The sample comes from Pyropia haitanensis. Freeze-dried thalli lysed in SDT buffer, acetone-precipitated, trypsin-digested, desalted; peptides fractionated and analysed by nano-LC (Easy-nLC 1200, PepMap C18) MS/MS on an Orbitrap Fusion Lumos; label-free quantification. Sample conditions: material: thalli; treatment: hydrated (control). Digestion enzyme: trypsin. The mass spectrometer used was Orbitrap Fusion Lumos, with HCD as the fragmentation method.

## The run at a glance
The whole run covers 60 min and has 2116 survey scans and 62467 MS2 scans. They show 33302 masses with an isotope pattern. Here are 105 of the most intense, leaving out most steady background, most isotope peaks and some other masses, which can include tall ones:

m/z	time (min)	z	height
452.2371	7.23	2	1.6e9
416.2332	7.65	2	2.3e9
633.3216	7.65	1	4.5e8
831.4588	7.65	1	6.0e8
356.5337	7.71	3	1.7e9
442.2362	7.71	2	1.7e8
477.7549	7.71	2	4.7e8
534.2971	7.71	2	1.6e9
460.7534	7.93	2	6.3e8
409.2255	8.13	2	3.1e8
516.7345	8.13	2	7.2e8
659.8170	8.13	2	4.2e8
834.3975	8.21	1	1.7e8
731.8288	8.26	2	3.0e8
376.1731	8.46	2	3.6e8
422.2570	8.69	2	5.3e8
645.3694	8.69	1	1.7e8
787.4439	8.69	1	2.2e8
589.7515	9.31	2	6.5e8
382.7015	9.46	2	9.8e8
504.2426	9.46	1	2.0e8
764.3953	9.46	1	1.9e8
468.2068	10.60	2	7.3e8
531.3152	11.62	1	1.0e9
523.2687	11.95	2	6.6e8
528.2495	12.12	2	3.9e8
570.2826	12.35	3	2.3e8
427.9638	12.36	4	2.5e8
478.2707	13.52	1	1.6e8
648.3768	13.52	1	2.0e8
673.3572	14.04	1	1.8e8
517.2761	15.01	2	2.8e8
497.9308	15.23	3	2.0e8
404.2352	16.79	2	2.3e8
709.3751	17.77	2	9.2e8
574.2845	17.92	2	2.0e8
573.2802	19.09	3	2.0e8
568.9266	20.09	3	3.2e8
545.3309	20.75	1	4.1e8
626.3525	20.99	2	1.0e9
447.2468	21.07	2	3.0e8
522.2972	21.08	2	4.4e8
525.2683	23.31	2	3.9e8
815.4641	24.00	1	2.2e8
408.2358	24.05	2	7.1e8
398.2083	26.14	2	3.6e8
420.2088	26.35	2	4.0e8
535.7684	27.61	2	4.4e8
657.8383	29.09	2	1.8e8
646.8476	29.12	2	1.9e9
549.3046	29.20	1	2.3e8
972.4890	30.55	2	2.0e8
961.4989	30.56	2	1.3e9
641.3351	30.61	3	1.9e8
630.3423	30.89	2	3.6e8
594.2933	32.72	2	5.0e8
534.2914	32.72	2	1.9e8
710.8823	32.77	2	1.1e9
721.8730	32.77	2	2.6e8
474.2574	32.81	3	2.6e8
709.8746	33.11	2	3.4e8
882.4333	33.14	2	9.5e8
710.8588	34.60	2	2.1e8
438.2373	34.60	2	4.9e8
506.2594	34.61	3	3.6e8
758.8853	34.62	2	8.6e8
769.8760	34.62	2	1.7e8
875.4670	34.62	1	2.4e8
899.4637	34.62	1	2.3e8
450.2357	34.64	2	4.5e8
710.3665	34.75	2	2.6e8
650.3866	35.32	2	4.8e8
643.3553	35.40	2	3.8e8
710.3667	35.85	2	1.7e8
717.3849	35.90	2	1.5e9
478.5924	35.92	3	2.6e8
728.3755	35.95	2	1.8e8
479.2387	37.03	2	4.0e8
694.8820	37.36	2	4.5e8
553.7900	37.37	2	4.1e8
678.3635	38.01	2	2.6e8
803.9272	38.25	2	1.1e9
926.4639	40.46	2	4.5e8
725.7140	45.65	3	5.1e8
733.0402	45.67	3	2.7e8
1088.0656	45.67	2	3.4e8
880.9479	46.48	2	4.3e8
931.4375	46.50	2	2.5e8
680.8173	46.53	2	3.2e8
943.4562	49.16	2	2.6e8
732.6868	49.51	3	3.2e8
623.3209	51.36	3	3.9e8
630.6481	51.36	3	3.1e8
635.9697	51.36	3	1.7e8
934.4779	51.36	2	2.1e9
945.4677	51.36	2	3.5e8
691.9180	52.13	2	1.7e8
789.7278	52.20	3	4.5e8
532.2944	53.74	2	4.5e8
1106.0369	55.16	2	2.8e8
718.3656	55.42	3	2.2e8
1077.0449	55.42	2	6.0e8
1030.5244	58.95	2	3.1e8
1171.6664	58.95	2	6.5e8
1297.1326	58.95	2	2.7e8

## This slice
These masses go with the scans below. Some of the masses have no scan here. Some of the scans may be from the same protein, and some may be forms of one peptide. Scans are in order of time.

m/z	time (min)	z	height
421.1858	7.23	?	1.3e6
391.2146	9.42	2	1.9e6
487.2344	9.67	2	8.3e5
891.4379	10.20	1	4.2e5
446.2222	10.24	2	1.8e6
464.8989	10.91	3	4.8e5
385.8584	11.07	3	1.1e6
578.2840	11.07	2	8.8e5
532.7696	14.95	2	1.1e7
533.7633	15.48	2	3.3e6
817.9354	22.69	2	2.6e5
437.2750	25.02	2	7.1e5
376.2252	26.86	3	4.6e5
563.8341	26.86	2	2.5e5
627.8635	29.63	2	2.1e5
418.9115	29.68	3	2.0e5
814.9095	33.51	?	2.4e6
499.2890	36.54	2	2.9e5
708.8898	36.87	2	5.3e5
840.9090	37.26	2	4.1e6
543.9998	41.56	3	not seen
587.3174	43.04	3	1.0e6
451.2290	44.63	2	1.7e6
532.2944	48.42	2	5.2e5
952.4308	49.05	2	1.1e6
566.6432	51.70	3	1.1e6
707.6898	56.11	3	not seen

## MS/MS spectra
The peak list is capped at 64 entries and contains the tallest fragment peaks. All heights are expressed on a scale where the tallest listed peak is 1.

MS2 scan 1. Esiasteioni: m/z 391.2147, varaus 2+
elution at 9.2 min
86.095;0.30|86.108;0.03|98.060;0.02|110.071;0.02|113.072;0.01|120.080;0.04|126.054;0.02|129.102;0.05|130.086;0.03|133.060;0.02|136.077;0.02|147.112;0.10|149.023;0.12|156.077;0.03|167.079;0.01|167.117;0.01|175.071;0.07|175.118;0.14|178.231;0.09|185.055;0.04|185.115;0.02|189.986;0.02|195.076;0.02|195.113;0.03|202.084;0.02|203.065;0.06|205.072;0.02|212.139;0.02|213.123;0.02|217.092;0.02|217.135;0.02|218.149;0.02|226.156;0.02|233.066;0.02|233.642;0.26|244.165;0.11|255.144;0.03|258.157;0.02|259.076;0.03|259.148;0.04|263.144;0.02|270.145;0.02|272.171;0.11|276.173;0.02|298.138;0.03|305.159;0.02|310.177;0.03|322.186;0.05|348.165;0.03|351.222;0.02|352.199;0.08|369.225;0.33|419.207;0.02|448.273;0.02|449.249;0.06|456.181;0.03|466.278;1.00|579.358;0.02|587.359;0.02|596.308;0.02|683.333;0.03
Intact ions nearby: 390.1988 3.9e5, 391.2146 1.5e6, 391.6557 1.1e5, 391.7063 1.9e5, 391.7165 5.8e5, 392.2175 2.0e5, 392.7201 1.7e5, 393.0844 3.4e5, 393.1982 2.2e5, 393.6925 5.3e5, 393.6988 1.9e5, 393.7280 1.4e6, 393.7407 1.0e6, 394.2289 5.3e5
Call: (+42.01)-ATTPPPR, more likely than not
Protein: Uncharacterized protein (I4F81_012564, A0ACC3CJX4, Pyropia yezoensis), if the peptide is right
Peak annotations: int. PP-CO = 167.117 | y1 = 175.118 | int. PP = 195.113 | y4²⁺ = 233.642 | y2-NH3 = 255.144 | y2 = 272.171 | b3-H2O = 298.138 | y3-NH3 = 352.199 | y3 = 369.225 | y4-NH3 = 449.249 | y4 = 466.278

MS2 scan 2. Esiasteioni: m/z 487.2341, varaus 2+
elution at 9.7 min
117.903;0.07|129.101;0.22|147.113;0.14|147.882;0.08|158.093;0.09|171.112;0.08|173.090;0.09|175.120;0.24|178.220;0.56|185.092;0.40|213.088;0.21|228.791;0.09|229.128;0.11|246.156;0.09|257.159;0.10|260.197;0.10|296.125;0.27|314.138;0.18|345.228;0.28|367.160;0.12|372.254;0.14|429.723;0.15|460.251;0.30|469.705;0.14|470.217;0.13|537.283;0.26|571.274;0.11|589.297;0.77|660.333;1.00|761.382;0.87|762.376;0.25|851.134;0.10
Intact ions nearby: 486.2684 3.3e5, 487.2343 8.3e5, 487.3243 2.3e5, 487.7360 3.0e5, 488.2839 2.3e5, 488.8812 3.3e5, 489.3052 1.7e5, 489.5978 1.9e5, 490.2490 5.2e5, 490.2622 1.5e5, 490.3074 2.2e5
Call: DPTAEDVAR, almost certain
Protein: Na+-ATPase (PyKPA2, I4DSP4, Pyropia yezoensis)
Peak annotations: y1-NH3 = 158.093 | int. VA = 171.112 | y1 = 175.120 | a2 = 185.092 | b2 = 213.088 | y2-NH3 = 229.128 | y2 = 246.156 | b3-H2O = 296.125 | b3 = 314.138 | y3 = 345.228 | b4-H2O = 367.160 | y8²⁺ = 429.723 | y4 = 460.251 | y5 = 589.297 | y6 = 660.333 | y7 = 761.382

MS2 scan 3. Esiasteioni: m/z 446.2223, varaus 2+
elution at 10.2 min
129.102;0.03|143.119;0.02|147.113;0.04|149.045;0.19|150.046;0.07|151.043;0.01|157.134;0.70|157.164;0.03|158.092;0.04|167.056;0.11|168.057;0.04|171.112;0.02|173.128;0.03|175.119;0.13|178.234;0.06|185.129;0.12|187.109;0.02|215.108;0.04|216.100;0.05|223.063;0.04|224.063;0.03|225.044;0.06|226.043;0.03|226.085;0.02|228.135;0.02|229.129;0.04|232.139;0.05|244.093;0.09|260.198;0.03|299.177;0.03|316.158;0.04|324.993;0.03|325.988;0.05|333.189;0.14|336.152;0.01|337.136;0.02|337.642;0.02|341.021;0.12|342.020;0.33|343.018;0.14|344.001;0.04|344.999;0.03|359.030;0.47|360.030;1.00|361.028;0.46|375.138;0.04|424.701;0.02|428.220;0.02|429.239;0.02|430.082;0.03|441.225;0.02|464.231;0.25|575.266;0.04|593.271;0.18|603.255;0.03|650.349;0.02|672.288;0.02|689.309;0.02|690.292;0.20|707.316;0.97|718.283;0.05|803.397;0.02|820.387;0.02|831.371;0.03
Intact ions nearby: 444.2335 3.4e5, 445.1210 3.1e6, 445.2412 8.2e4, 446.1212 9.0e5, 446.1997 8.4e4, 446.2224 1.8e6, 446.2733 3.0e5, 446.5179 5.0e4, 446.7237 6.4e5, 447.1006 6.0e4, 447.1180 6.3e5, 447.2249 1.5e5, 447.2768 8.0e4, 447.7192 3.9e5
Call: AINEMTGR, almost certain
Protein: Uncharacterized protein (I4F81_004293, A0ACC3BUY1, Pyropia yezoensis)
Peak annotations: a2 = 157.134 | y1-NH3 = 158.092 | y1 = 175.119 | b2 = 185.129 | int. NE-CO = 216.100 | int. IN = 228.135 | y2 = 232.139 | int. NE = 244.093 | b3 = 299.177 | y3-NH3 = 316.158 | y3 = 333.189 | b4 = 428.220 | y4 = 464.231 | y5-H2O = 575.266 | y5 = 593.271 | y6-H2O = 689.309 | y6-NH3 = 690.292 | y6 = 707.316 | y7 = 820.387

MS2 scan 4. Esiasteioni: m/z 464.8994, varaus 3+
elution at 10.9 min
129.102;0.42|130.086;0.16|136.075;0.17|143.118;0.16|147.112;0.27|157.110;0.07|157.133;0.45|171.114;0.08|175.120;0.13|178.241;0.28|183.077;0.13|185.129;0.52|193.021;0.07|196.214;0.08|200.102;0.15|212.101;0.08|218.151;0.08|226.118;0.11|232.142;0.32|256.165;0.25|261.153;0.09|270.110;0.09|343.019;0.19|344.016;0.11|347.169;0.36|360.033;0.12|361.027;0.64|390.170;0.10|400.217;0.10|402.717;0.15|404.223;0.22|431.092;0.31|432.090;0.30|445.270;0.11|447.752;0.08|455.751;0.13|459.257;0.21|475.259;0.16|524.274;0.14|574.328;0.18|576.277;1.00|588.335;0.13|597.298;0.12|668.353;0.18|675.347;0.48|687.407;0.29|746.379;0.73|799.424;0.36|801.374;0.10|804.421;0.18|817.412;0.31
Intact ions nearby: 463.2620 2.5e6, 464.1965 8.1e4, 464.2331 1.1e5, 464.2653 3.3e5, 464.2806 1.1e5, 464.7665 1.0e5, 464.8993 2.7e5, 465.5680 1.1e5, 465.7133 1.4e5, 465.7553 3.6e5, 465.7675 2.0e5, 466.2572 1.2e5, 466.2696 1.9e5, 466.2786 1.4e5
Call: AQM(+15.99)ELSEIKN(+0.98)GR, almost certain
Protein: Uncharacterized protein (I4F81_012116, A0ACC3CIN9, Pyropia yezoensis)
Peak annotations: y1-H2O = 157.110 | y1 = 175.120 | b2-NH3 = 183.077 | b2 = 200.102 | y2 = 232.142 | y3 = 347.169 | y7²⁺ = 402.717 | y8²⁺ = 459.257 | y4 = 475.259 | y10²⁺ = 597.298 | y7 = 804.421

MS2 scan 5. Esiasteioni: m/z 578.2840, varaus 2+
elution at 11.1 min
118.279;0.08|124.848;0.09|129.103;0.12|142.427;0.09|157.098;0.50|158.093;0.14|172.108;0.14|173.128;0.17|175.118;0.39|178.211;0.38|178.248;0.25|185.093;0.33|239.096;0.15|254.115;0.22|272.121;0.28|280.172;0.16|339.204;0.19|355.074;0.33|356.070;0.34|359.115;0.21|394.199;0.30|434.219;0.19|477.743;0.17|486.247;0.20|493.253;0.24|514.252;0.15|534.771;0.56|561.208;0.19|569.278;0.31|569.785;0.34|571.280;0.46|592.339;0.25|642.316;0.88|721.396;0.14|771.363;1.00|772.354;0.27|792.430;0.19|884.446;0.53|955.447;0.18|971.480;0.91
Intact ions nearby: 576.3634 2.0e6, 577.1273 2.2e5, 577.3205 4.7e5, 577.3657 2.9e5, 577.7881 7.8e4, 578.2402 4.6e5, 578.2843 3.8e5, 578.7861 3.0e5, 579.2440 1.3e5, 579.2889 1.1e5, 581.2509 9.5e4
Call: SPSLEAHMQR, almost certain
Protein: Uncharacterized protein (I4F81_004293, A0ACC3BUY1, Pyropia yezoensis)
Peak annotations: a2 = 157.098 | y1-NH3 = 158.093 | y1 = 175.118 | b2 = 185.093 | b3-H2O = 254.115 | b3 = 272.121 | y3 = 434.219 | y8²⁺ = 486.247 | b5 = 514.252 | y9²⁺ = 534.771 | precursor-H2O²⁺ = 569.278 | precursor-H2O²⁺ isotope = 569.785 | y4 = 571.280 | y5 = 642.316 | y6 = 771.363 | y7 = 884.446 | y8 = 971.480

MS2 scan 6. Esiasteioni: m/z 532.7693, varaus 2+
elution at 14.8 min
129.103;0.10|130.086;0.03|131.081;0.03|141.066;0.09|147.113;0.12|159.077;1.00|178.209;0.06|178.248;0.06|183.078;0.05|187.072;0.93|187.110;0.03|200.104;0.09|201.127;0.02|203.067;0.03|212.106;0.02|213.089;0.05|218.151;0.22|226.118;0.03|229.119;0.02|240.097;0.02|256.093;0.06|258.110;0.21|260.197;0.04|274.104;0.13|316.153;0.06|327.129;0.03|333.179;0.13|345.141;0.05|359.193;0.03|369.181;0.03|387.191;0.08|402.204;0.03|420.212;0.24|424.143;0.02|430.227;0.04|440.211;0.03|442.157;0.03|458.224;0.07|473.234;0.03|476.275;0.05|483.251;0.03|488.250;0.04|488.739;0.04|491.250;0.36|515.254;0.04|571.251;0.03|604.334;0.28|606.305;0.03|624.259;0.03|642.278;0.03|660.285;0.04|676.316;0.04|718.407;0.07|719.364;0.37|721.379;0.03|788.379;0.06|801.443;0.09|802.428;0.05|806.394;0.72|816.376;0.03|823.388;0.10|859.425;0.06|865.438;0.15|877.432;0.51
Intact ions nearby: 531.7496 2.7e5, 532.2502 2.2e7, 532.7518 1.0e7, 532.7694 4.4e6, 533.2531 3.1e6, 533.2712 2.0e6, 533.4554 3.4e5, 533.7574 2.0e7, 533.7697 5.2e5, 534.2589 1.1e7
Call: AQM(+15.99)ELSEIK, highly likely
Protein: Uncharacterized protein (I4F81_012116, A0ACC3CIN9, Pyropia yezoensis)
Peak annotations: y1-H2O = 129.103 | y1-NH3 = 130.086 | y1 = 147.113 | b2-NH3 = 183.078 | b2 = 200.104 | y2 = 260.197 | y4 = 476.275 | y8-H2O²⁺ = 488.250 | y8-NH3²⁺ = 488.739 | b5-H2O = 571.251 | y6 = 718.407 | y7-CH4SO = 801.443 | y7 = 865.438

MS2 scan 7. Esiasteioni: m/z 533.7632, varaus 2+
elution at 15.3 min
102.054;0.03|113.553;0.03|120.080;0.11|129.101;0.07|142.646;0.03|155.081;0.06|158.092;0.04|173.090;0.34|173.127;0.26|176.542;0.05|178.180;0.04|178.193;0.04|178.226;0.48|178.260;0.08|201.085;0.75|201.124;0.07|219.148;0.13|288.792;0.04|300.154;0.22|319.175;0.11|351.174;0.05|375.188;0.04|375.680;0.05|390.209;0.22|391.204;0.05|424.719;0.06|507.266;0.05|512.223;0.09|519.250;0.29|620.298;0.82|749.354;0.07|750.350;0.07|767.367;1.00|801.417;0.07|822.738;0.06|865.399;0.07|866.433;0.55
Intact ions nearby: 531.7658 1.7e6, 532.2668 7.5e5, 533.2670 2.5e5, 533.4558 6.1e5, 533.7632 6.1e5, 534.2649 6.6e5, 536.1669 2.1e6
Call: AEVFTEASGR, almost certain
Protein: Uncharacterized protein (I4F81_004293, A0ACC3BUY1, Pyropia yezoensis)
Peak annotations: immonium E = 102.054 | immonium F = 120.080 | y1-NH3 = 158.092 | a2 = 173.090 | b2 = 201.085 | b3 = 300.154 | y3 = 319.175 | y4 = 390.209 | y8-H2O²⁺ = 424.719 | y5 = 519.250 | y6 = 620.298 | y7-H2O = 749.354 | y7 = 767.367 | y8 = 866.433

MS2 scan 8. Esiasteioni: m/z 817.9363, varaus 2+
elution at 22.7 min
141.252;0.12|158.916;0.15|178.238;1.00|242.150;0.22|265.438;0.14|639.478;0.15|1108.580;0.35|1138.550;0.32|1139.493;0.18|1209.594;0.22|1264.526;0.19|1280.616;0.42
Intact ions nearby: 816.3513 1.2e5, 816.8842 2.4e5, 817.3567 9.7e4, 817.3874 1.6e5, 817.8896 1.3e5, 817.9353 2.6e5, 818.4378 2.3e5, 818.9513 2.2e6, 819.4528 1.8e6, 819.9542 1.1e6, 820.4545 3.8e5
Call: IAGLAAGSSSETTTLQK, highly likely
Protein: Na+-ATPase (PyKPA2, I4DSP4, Pyropia yezoensis)
Peak annotations: b3 = 242.150 | y11 = 1138.550 | y12 = 1209.594 | y13 = 1280.616

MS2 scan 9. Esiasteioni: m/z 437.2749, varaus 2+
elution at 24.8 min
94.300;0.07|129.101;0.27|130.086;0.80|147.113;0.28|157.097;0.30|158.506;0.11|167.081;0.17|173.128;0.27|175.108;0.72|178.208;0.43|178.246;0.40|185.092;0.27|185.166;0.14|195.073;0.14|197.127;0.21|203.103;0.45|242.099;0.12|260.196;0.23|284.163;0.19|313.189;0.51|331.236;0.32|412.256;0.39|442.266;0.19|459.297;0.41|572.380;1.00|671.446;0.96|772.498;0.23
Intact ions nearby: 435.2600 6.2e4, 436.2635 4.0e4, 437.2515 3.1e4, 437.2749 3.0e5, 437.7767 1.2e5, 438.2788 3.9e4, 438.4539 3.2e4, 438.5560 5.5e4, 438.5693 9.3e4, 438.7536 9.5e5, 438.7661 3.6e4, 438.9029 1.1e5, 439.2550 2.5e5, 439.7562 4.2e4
Call: TTVIQALK, almost certain
Protein: Large ribosomal subunit protein uL5c (rpl5, M9PQP8, Pyropia haitanensis)
Peak annotations: y1-H2O = 129.101 | y1-NH3 = 130.086 | y1 = 147.113 | a2 = 175.108 | b2-H2O = 185.092 | b2 = 203.103 | y2 = 260.196 | b3-H2O = 284.163 | int. IQA = 313.189 | y3 = 331.236 | int. VIQA = 412.256 | y4-NH3 = 442.266 | y4 = 459.297 | y5 = 572.380 | y6 = 671.446 | y7 = 772.498

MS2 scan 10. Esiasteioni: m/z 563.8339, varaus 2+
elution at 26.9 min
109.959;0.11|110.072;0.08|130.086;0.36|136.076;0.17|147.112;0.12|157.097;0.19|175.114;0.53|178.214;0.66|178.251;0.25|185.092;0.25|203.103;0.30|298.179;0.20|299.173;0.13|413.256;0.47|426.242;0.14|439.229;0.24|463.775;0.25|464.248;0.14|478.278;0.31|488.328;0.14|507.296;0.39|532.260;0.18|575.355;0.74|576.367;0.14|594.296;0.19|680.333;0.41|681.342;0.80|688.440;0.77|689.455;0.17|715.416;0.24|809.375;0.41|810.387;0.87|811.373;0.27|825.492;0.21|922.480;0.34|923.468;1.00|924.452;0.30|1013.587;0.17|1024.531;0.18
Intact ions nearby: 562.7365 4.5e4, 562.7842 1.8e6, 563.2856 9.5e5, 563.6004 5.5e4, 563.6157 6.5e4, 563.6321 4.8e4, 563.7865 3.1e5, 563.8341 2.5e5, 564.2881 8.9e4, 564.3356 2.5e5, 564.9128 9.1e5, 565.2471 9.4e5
Call: ISTHISSILR, highly likely
Protein: Large ribosomal subunit protein uL13c (rpl13, M9PQP6, Pyropia haitanensis)
Peak annotations: immonium H = 110.072 | y7²⁺ = 413.256 | b4 = 439.229 | y8²⁺ = 463.775 | y4 = 488.328 | y9²⁺ = 507.296 | y5 = 575.355 | y6 = 688.440 | y7 = 825.492 | y9 = 1013.587

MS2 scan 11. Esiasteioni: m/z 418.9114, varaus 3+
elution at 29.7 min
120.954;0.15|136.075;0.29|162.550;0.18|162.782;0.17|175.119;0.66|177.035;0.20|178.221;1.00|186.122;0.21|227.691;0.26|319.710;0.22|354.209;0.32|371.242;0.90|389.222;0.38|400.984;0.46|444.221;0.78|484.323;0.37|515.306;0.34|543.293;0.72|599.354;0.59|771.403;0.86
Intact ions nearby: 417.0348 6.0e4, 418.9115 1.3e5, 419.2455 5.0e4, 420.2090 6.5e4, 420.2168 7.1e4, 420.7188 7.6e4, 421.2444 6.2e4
Call: TRGEVLDLPVR, almost certain
Protein: Uncharacterized protein (I4F81_001567, A0ACC3BM29, Pyropia yezoensis)
Peak annotations: y1 = 175.119 | y3²⁺ = 186.122 | y3-NH3 = 354.209 | y3 = 371.242 | b4 = 444.221 | y4 = 484.323 | b5 = 543.293 | y5 = 599.354 | b7 = 771.403

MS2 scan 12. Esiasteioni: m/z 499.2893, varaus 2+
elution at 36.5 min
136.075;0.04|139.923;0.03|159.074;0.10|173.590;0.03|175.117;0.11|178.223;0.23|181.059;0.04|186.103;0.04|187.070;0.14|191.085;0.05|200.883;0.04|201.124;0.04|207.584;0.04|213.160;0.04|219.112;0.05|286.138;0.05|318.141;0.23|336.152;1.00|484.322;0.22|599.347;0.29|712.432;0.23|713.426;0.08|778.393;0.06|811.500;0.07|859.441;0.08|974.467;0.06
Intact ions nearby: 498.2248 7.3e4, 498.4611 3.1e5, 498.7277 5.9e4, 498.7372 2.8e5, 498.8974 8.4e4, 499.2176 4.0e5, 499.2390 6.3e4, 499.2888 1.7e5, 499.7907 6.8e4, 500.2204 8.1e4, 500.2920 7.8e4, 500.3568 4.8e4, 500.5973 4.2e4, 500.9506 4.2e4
Relative to scan 11, this peptide measures about 257.15 Da lighter. Recurring here: that scan's y1, y4 and y5. Moved by the same mass: that scan's b4 to 187.070 (b2 here), b5 to 286.138 (b3 here).
Call: GEVLDLPVR, about even or DAVLDVPLR, less likely
The evidence is split between these peptides.
Protein: Uncharacterized protein (I4F81_001567, A0ACC3BM29, Pyropia yezoensis), if the peptide is right
Peak annotations under the best match: a2 = 159.074 | y1 = 175.117 | b2 = 187.070 | b3 = 286.138 | y4 = 484.322 | y5 = 599.347 | y6 = 712.432 | y7 = 811.500

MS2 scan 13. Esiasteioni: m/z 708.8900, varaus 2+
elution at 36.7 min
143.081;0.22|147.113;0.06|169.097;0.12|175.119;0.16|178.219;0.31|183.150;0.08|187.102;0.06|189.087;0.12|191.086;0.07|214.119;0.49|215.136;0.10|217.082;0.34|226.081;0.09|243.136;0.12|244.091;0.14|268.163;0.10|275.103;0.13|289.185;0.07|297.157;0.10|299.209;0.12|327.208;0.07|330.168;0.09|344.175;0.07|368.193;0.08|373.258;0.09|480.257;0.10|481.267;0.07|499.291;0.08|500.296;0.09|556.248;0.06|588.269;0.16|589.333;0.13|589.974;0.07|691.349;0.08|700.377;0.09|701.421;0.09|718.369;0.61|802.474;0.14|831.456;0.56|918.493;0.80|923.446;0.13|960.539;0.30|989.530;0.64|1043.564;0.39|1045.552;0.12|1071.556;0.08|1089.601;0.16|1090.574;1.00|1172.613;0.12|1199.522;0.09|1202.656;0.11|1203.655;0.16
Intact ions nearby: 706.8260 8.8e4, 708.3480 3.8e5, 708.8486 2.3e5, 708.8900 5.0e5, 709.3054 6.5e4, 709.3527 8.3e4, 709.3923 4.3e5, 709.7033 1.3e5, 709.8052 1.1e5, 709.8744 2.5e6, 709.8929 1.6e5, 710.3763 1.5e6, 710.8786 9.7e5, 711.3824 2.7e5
Call: AAALTASIETDVVR, almost certain
Protein: Uncharacterized protein (I4F81_002947, A0ACC3BRY9, Pyropia yezoensis)
Peak annotations: b2 = 143.081 | y1 = 175.119 | int. TD-CO = 189.087 | b3 = 214.119 | int. TD = 217.082 | int. IE = 243.136 | a4 = 299.209 | b4 = 327.208 | int. SIE = 330.168 | y3 = 373.258 | b6 = 499.291 | y5 = 589.333 | precursor-NH3²⁺ = 700.377 | y6 = 718.369 | y7 = 831.456 | y8 = 918.493 | y9 = 989.530 | y10 = 1090.574 | y11 = 1203.655

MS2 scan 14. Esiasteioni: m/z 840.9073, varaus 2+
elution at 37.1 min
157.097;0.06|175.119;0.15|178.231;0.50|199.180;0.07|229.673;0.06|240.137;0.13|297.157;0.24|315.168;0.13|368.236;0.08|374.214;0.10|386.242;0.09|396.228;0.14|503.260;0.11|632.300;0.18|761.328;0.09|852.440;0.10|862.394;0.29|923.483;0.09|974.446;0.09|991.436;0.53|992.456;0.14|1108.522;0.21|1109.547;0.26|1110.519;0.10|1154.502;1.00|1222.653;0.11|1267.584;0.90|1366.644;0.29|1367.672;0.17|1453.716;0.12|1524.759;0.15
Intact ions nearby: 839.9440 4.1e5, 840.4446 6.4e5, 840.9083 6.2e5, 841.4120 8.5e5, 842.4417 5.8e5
Call: GVGTVLYETEEEAQR, almost certain
Protein: Uncharacterized protein (I4F81_004293, A0ACC3BUY1, Pyropia yezoensis)
Peak annotations: b2 = 157.097 | y1 = 175.119 | b4-H2O = 297.157 | b4 = 315.168 | y3 = 374.214 | b5-H2O = 396.228 | y4 = 503.260 | y5 = 632.300 | y7 = 862.394 | y8 = 991.436 | y9 = 1154.502 | y10 = 1267.584 | y11 = 1366.644

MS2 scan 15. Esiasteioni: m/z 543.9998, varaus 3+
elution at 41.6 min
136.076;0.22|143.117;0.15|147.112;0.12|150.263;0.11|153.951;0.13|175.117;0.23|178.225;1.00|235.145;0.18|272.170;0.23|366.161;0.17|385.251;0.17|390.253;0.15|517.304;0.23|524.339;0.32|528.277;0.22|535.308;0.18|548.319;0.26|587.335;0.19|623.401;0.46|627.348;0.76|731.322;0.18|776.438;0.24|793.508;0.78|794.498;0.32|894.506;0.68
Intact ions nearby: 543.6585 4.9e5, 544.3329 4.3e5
Call: IREEVPIGIVVHLR, almost certain
Protein: Large ribosomal subunit protein uL5c (rpl5, M9PQP8, Pyropia haitanensis)
Peak annotations: y1 = 175.117 | b4 = 528.277 | y5 = 623.401 | b5 = 627.348 | y7 = 793.508 | b8 = 894.506

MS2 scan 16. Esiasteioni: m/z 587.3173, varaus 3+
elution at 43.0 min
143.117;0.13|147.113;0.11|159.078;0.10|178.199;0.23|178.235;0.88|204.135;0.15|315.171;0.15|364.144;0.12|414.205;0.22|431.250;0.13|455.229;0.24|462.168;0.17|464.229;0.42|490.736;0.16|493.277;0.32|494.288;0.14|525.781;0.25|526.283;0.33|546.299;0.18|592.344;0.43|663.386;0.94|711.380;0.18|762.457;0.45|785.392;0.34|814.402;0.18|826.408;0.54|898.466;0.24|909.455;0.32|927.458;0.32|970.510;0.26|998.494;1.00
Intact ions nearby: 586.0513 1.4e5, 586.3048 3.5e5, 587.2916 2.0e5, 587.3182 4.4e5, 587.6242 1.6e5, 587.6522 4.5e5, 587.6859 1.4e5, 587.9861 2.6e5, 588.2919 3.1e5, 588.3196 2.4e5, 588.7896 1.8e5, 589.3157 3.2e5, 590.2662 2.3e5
Call: unassigned

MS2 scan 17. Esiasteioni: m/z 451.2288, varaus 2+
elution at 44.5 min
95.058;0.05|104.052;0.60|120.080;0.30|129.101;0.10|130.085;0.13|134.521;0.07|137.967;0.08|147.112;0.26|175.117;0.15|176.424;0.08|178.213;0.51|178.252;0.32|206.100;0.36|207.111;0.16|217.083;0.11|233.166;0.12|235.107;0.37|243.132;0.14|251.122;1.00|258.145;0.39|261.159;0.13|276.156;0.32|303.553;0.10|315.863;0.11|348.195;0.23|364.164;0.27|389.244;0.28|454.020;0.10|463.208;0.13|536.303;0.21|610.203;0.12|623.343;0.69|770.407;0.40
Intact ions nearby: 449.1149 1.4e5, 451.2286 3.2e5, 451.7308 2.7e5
Call: MFSFLEK, almost certain
Protein: Large ribosomal subunit protein uL5c (rpl5, M9PQP8, Pyropia haitanensis)
Peak annotations: immonium M = 104.052 | immonium F = 120.080 | y1-H2O = 129.101 | y1-NH3 = 130.085 | y1 = 147.112 | int. FS-CO = 207.111 | int. FL-CO = 233.166 | int. FS = 235.107 | int. LE = 243.132 | a2 = 251.122 | y2-H2O = 258.145 | int. FL = 261.159 | y2 = 276.156 | int. SFL = 348.195 | y3 = 389.244 | y4 = 536.303 | y5 = 623.343 | y6 = 770.407

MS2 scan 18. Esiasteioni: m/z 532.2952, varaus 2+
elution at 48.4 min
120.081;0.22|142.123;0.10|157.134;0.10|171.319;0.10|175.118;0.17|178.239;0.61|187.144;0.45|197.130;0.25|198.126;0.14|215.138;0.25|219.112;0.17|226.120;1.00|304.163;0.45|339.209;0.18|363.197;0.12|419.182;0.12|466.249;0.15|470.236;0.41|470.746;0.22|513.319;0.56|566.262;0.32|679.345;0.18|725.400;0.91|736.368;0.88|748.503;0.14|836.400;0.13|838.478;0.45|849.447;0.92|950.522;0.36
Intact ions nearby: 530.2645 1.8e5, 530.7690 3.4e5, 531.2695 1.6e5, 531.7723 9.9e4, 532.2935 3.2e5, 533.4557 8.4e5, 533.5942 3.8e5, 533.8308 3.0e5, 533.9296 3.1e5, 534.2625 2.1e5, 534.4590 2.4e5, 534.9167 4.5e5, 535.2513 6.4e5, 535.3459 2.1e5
Call: LTLGLFDER, almost certain
Protein: Uncharacterized protein (I4F81_002302, A0ACC3BQ15, Pyropia yezoensis)
Peak annotations: immonium F = 120.081 | y1 = 175.118 | a2 = 187.144 | b2-H2O = 197.130 | b2 = 215.138 | y2 = 304.163 | y3 = 419.182 | y4 = 566.262 | y5 = 679.345 | y6 = 736.368 | y7 = 849.447

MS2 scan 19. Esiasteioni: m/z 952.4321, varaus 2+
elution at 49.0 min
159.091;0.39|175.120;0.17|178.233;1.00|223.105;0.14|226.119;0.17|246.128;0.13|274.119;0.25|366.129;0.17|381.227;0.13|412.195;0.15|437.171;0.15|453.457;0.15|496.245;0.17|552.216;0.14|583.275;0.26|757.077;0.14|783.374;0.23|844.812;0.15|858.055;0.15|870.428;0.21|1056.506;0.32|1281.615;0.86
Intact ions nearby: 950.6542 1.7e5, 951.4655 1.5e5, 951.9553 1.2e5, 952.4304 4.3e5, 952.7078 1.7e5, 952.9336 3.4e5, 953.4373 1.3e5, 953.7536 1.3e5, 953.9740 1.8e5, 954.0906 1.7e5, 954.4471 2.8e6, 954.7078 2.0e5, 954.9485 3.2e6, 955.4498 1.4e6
Call: WSYDAPQWSSLSDAYK, almost certain
Protein: Uncharacterized protein (I4F81_009234, A0ACC3C8V2, Pyropia yezoensis)
Peak annotations: immonium W = 159.091 | int. PQ = 226.119 | a2 = 246.128 | b2 = 274.119 | int. SYD = 366.129 | int. SYDA = 437.171 | y4 = 496.245 | b4 = 552.216 | y5 = 583.275 | y7 = 783.374 | y8 = 870.428 | y9 = 1056.506 | y11 = 1281.615

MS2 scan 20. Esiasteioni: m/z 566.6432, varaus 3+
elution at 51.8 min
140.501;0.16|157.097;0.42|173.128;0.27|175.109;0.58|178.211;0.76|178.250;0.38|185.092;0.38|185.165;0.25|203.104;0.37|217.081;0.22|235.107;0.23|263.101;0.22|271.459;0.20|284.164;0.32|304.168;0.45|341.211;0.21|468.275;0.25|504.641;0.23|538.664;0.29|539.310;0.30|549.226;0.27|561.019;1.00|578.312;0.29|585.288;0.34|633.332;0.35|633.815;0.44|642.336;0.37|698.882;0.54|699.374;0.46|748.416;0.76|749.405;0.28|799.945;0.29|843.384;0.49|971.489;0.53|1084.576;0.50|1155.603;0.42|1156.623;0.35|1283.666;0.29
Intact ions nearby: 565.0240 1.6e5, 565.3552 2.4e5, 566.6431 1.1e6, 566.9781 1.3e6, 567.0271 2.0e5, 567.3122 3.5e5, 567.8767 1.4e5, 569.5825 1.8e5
Against scan 9, this peptide measures about 824.37 Da heavier. Shared peaks include scan 9's b2. Shifted by that mass: scan 9's y1 to 971.489 (y7 here), y2 to 1084.576 (y8 here), y3 to 1155.603 (y9 here), y4 to 1283.666 (y10 here).
Call: TTVIQALKEEFQYK, almost certain
Protein: Large ribosomal subunit protein uL5c (rpl5, M9PQP8, Pyropia haitanensis)
Peak annotations: a2 = 175.109 | b2-H2O = 185.092 | b2 = 203.104 | b3-H2O = 284.164 | y9²⁺ = 578.312 | y10-H2O²⁺ = 633.332 | y10-NH3²⁺ = 633.815 | y10²⁺ = 642.336 | y11²⁺ = 698.882 | y12²⁺ = 748.416 | y6 = 843.384 | y7 = 971.489 | y8 = 1084.576 | y9 = 1155.603 | y10 = 1283.666

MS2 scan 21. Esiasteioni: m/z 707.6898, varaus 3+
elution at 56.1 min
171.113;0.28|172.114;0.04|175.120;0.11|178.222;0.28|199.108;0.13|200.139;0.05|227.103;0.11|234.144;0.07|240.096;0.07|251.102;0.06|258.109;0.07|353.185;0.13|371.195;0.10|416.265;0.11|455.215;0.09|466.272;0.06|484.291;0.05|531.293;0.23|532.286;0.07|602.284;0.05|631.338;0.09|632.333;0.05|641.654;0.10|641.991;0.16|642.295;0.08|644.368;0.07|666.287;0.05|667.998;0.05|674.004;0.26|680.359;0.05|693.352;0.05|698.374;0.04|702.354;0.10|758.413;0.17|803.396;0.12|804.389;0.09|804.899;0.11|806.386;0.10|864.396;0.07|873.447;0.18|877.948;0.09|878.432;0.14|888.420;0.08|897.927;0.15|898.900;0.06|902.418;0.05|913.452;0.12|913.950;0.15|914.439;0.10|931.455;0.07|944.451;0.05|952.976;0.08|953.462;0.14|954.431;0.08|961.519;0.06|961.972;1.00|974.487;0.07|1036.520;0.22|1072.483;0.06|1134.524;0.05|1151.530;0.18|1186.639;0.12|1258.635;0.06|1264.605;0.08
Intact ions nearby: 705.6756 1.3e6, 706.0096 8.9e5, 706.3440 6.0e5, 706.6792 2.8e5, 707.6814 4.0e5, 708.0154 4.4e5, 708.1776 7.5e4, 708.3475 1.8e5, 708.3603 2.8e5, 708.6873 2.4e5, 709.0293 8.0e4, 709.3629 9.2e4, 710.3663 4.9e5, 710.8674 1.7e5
Call: EQLIFPEIDYDNIDQIR, almost certain
Protein: Large ribosomal subunit protein uL5c (rpl5, M9PQP8, Pyropia haitanensis)
Peak annotations: y1 = 175.120 | b2-H2O = 240.096 | b2 = 258.109 | b3-H2O = 353.185 | b3 = 371.195 | y3 = 416.265 | int. PEID = 455.215 | b4-H2O = 466.272 | y4 = 531.293 | b5 = 631.338 | y5 = 644.368 | y6 = 758.413 | y7 = 873.447 | y8 = 1036.520 | y9-NH3 = 1134.524 | y9 = 1151.530 | y10 = 1264.605

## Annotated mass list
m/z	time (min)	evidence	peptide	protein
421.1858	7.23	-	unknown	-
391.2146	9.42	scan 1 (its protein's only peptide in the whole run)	(+42.01)-ATTPPPR (uncertain)	Uncharacterized protein (A0ACC3CJX4), if the peptide is right (rests on one peptide)
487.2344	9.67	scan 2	DPTAEDVAR	PyKPA2
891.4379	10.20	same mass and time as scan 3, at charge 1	AINEMTGR	Uncharacterized protein (A0ACC3BUY1)
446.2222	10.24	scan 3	AINEMTGR	Uncharacterized protein (A0ACC3BUY1)
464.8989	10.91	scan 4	AQM(+15.99)ELSEIKN(+0.98)GR	Uncharacterized protein (A0ACC3CIN9)
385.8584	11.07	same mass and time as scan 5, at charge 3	SPSLEAHMQR	Uncharacterized protein (A0ACC3BUY1)
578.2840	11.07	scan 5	SPSLEAHMQR	Uncharacterized protein (A0ACC3BUY1)
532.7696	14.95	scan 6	AQM(+15.99)ELSEIK	Uncharacterized protein (A0ACC3CIN9)
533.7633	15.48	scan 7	AEVFTEASGR	Uncharacterized protein (A0ACC3BUY1)
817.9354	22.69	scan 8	IAGLAAGSSSETTTLQK	PyKPA2
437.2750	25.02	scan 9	TTVIQALK	rpl5
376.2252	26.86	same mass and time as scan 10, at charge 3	ISTHISSILR	rpl13
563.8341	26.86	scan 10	ISTHISSILR	rpl13
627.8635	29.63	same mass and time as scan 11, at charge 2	TRGEVLDLPVR	Uncharacterized protein (A0ACC3BM29)
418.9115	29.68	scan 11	TRGEVLDLPVR	Uncharacterized protein (A0ACC3BM29)
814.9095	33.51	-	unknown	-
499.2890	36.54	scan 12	GEVLDLPVR (uncertain)	Uncharacterized protein (A0ACC3BM29), if the peptide is right
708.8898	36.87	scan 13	AAALTASIETDVVR	Uncharacterized protein (A0ACC3BRY9)
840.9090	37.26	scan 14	GVGTVLYETEEEAQR	Uncharacterized protein (A0ACC3BUY1)
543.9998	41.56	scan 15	IREEVPIGIVVHLR	rpl5
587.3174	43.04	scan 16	unknown	-
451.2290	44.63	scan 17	MFSFLEK	rpl5
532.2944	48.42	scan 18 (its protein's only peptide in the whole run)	LTLGLFDER	Uncharacterized protein (A0ACC3BQ15) (rests on one peptide)
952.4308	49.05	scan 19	WSYDAPQWSSLSDAYK	Uncharacterized protein (A0ACC3C8V2)
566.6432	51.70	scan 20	TTVIQALKEEFQYK	rpl5
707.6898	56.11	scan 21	EQLIFPEIDYDNIDQIR	rpl5

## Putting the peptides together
- Scans 2 and 8: 2 peptides of Na+-ATPase (PyKPA2, I4DSP4, Pyropia yezoensis). These scans cover residues 292-308 and 662-670 of its 1179 residues.
- Scans 3, 5, 7 and 14: 4 peptides of Uncharacterized protein (I4F81_004293, A0ACC3BUY1, Pyropia yezoensis). These scans cover residues 77-86, 93-102 and 234-256 of its 272 residues.
- Scans 4 and 6: 2 peptides of Uncharacterized protein (I4F81_012116, A0ACC3CIN9, Pyropia yezoensis). These scans cover residues 175-186 of its 221 residues.
- Scans 9, 15, 17, 20 and 21: 5 peptides of Large ribosomal subunit protein uL5c (rpl5, M9PQP8, Pyropia haitanensis). These scans cover residues 9-22, 78-91, 95-101 and 133-149 of its 179 residues.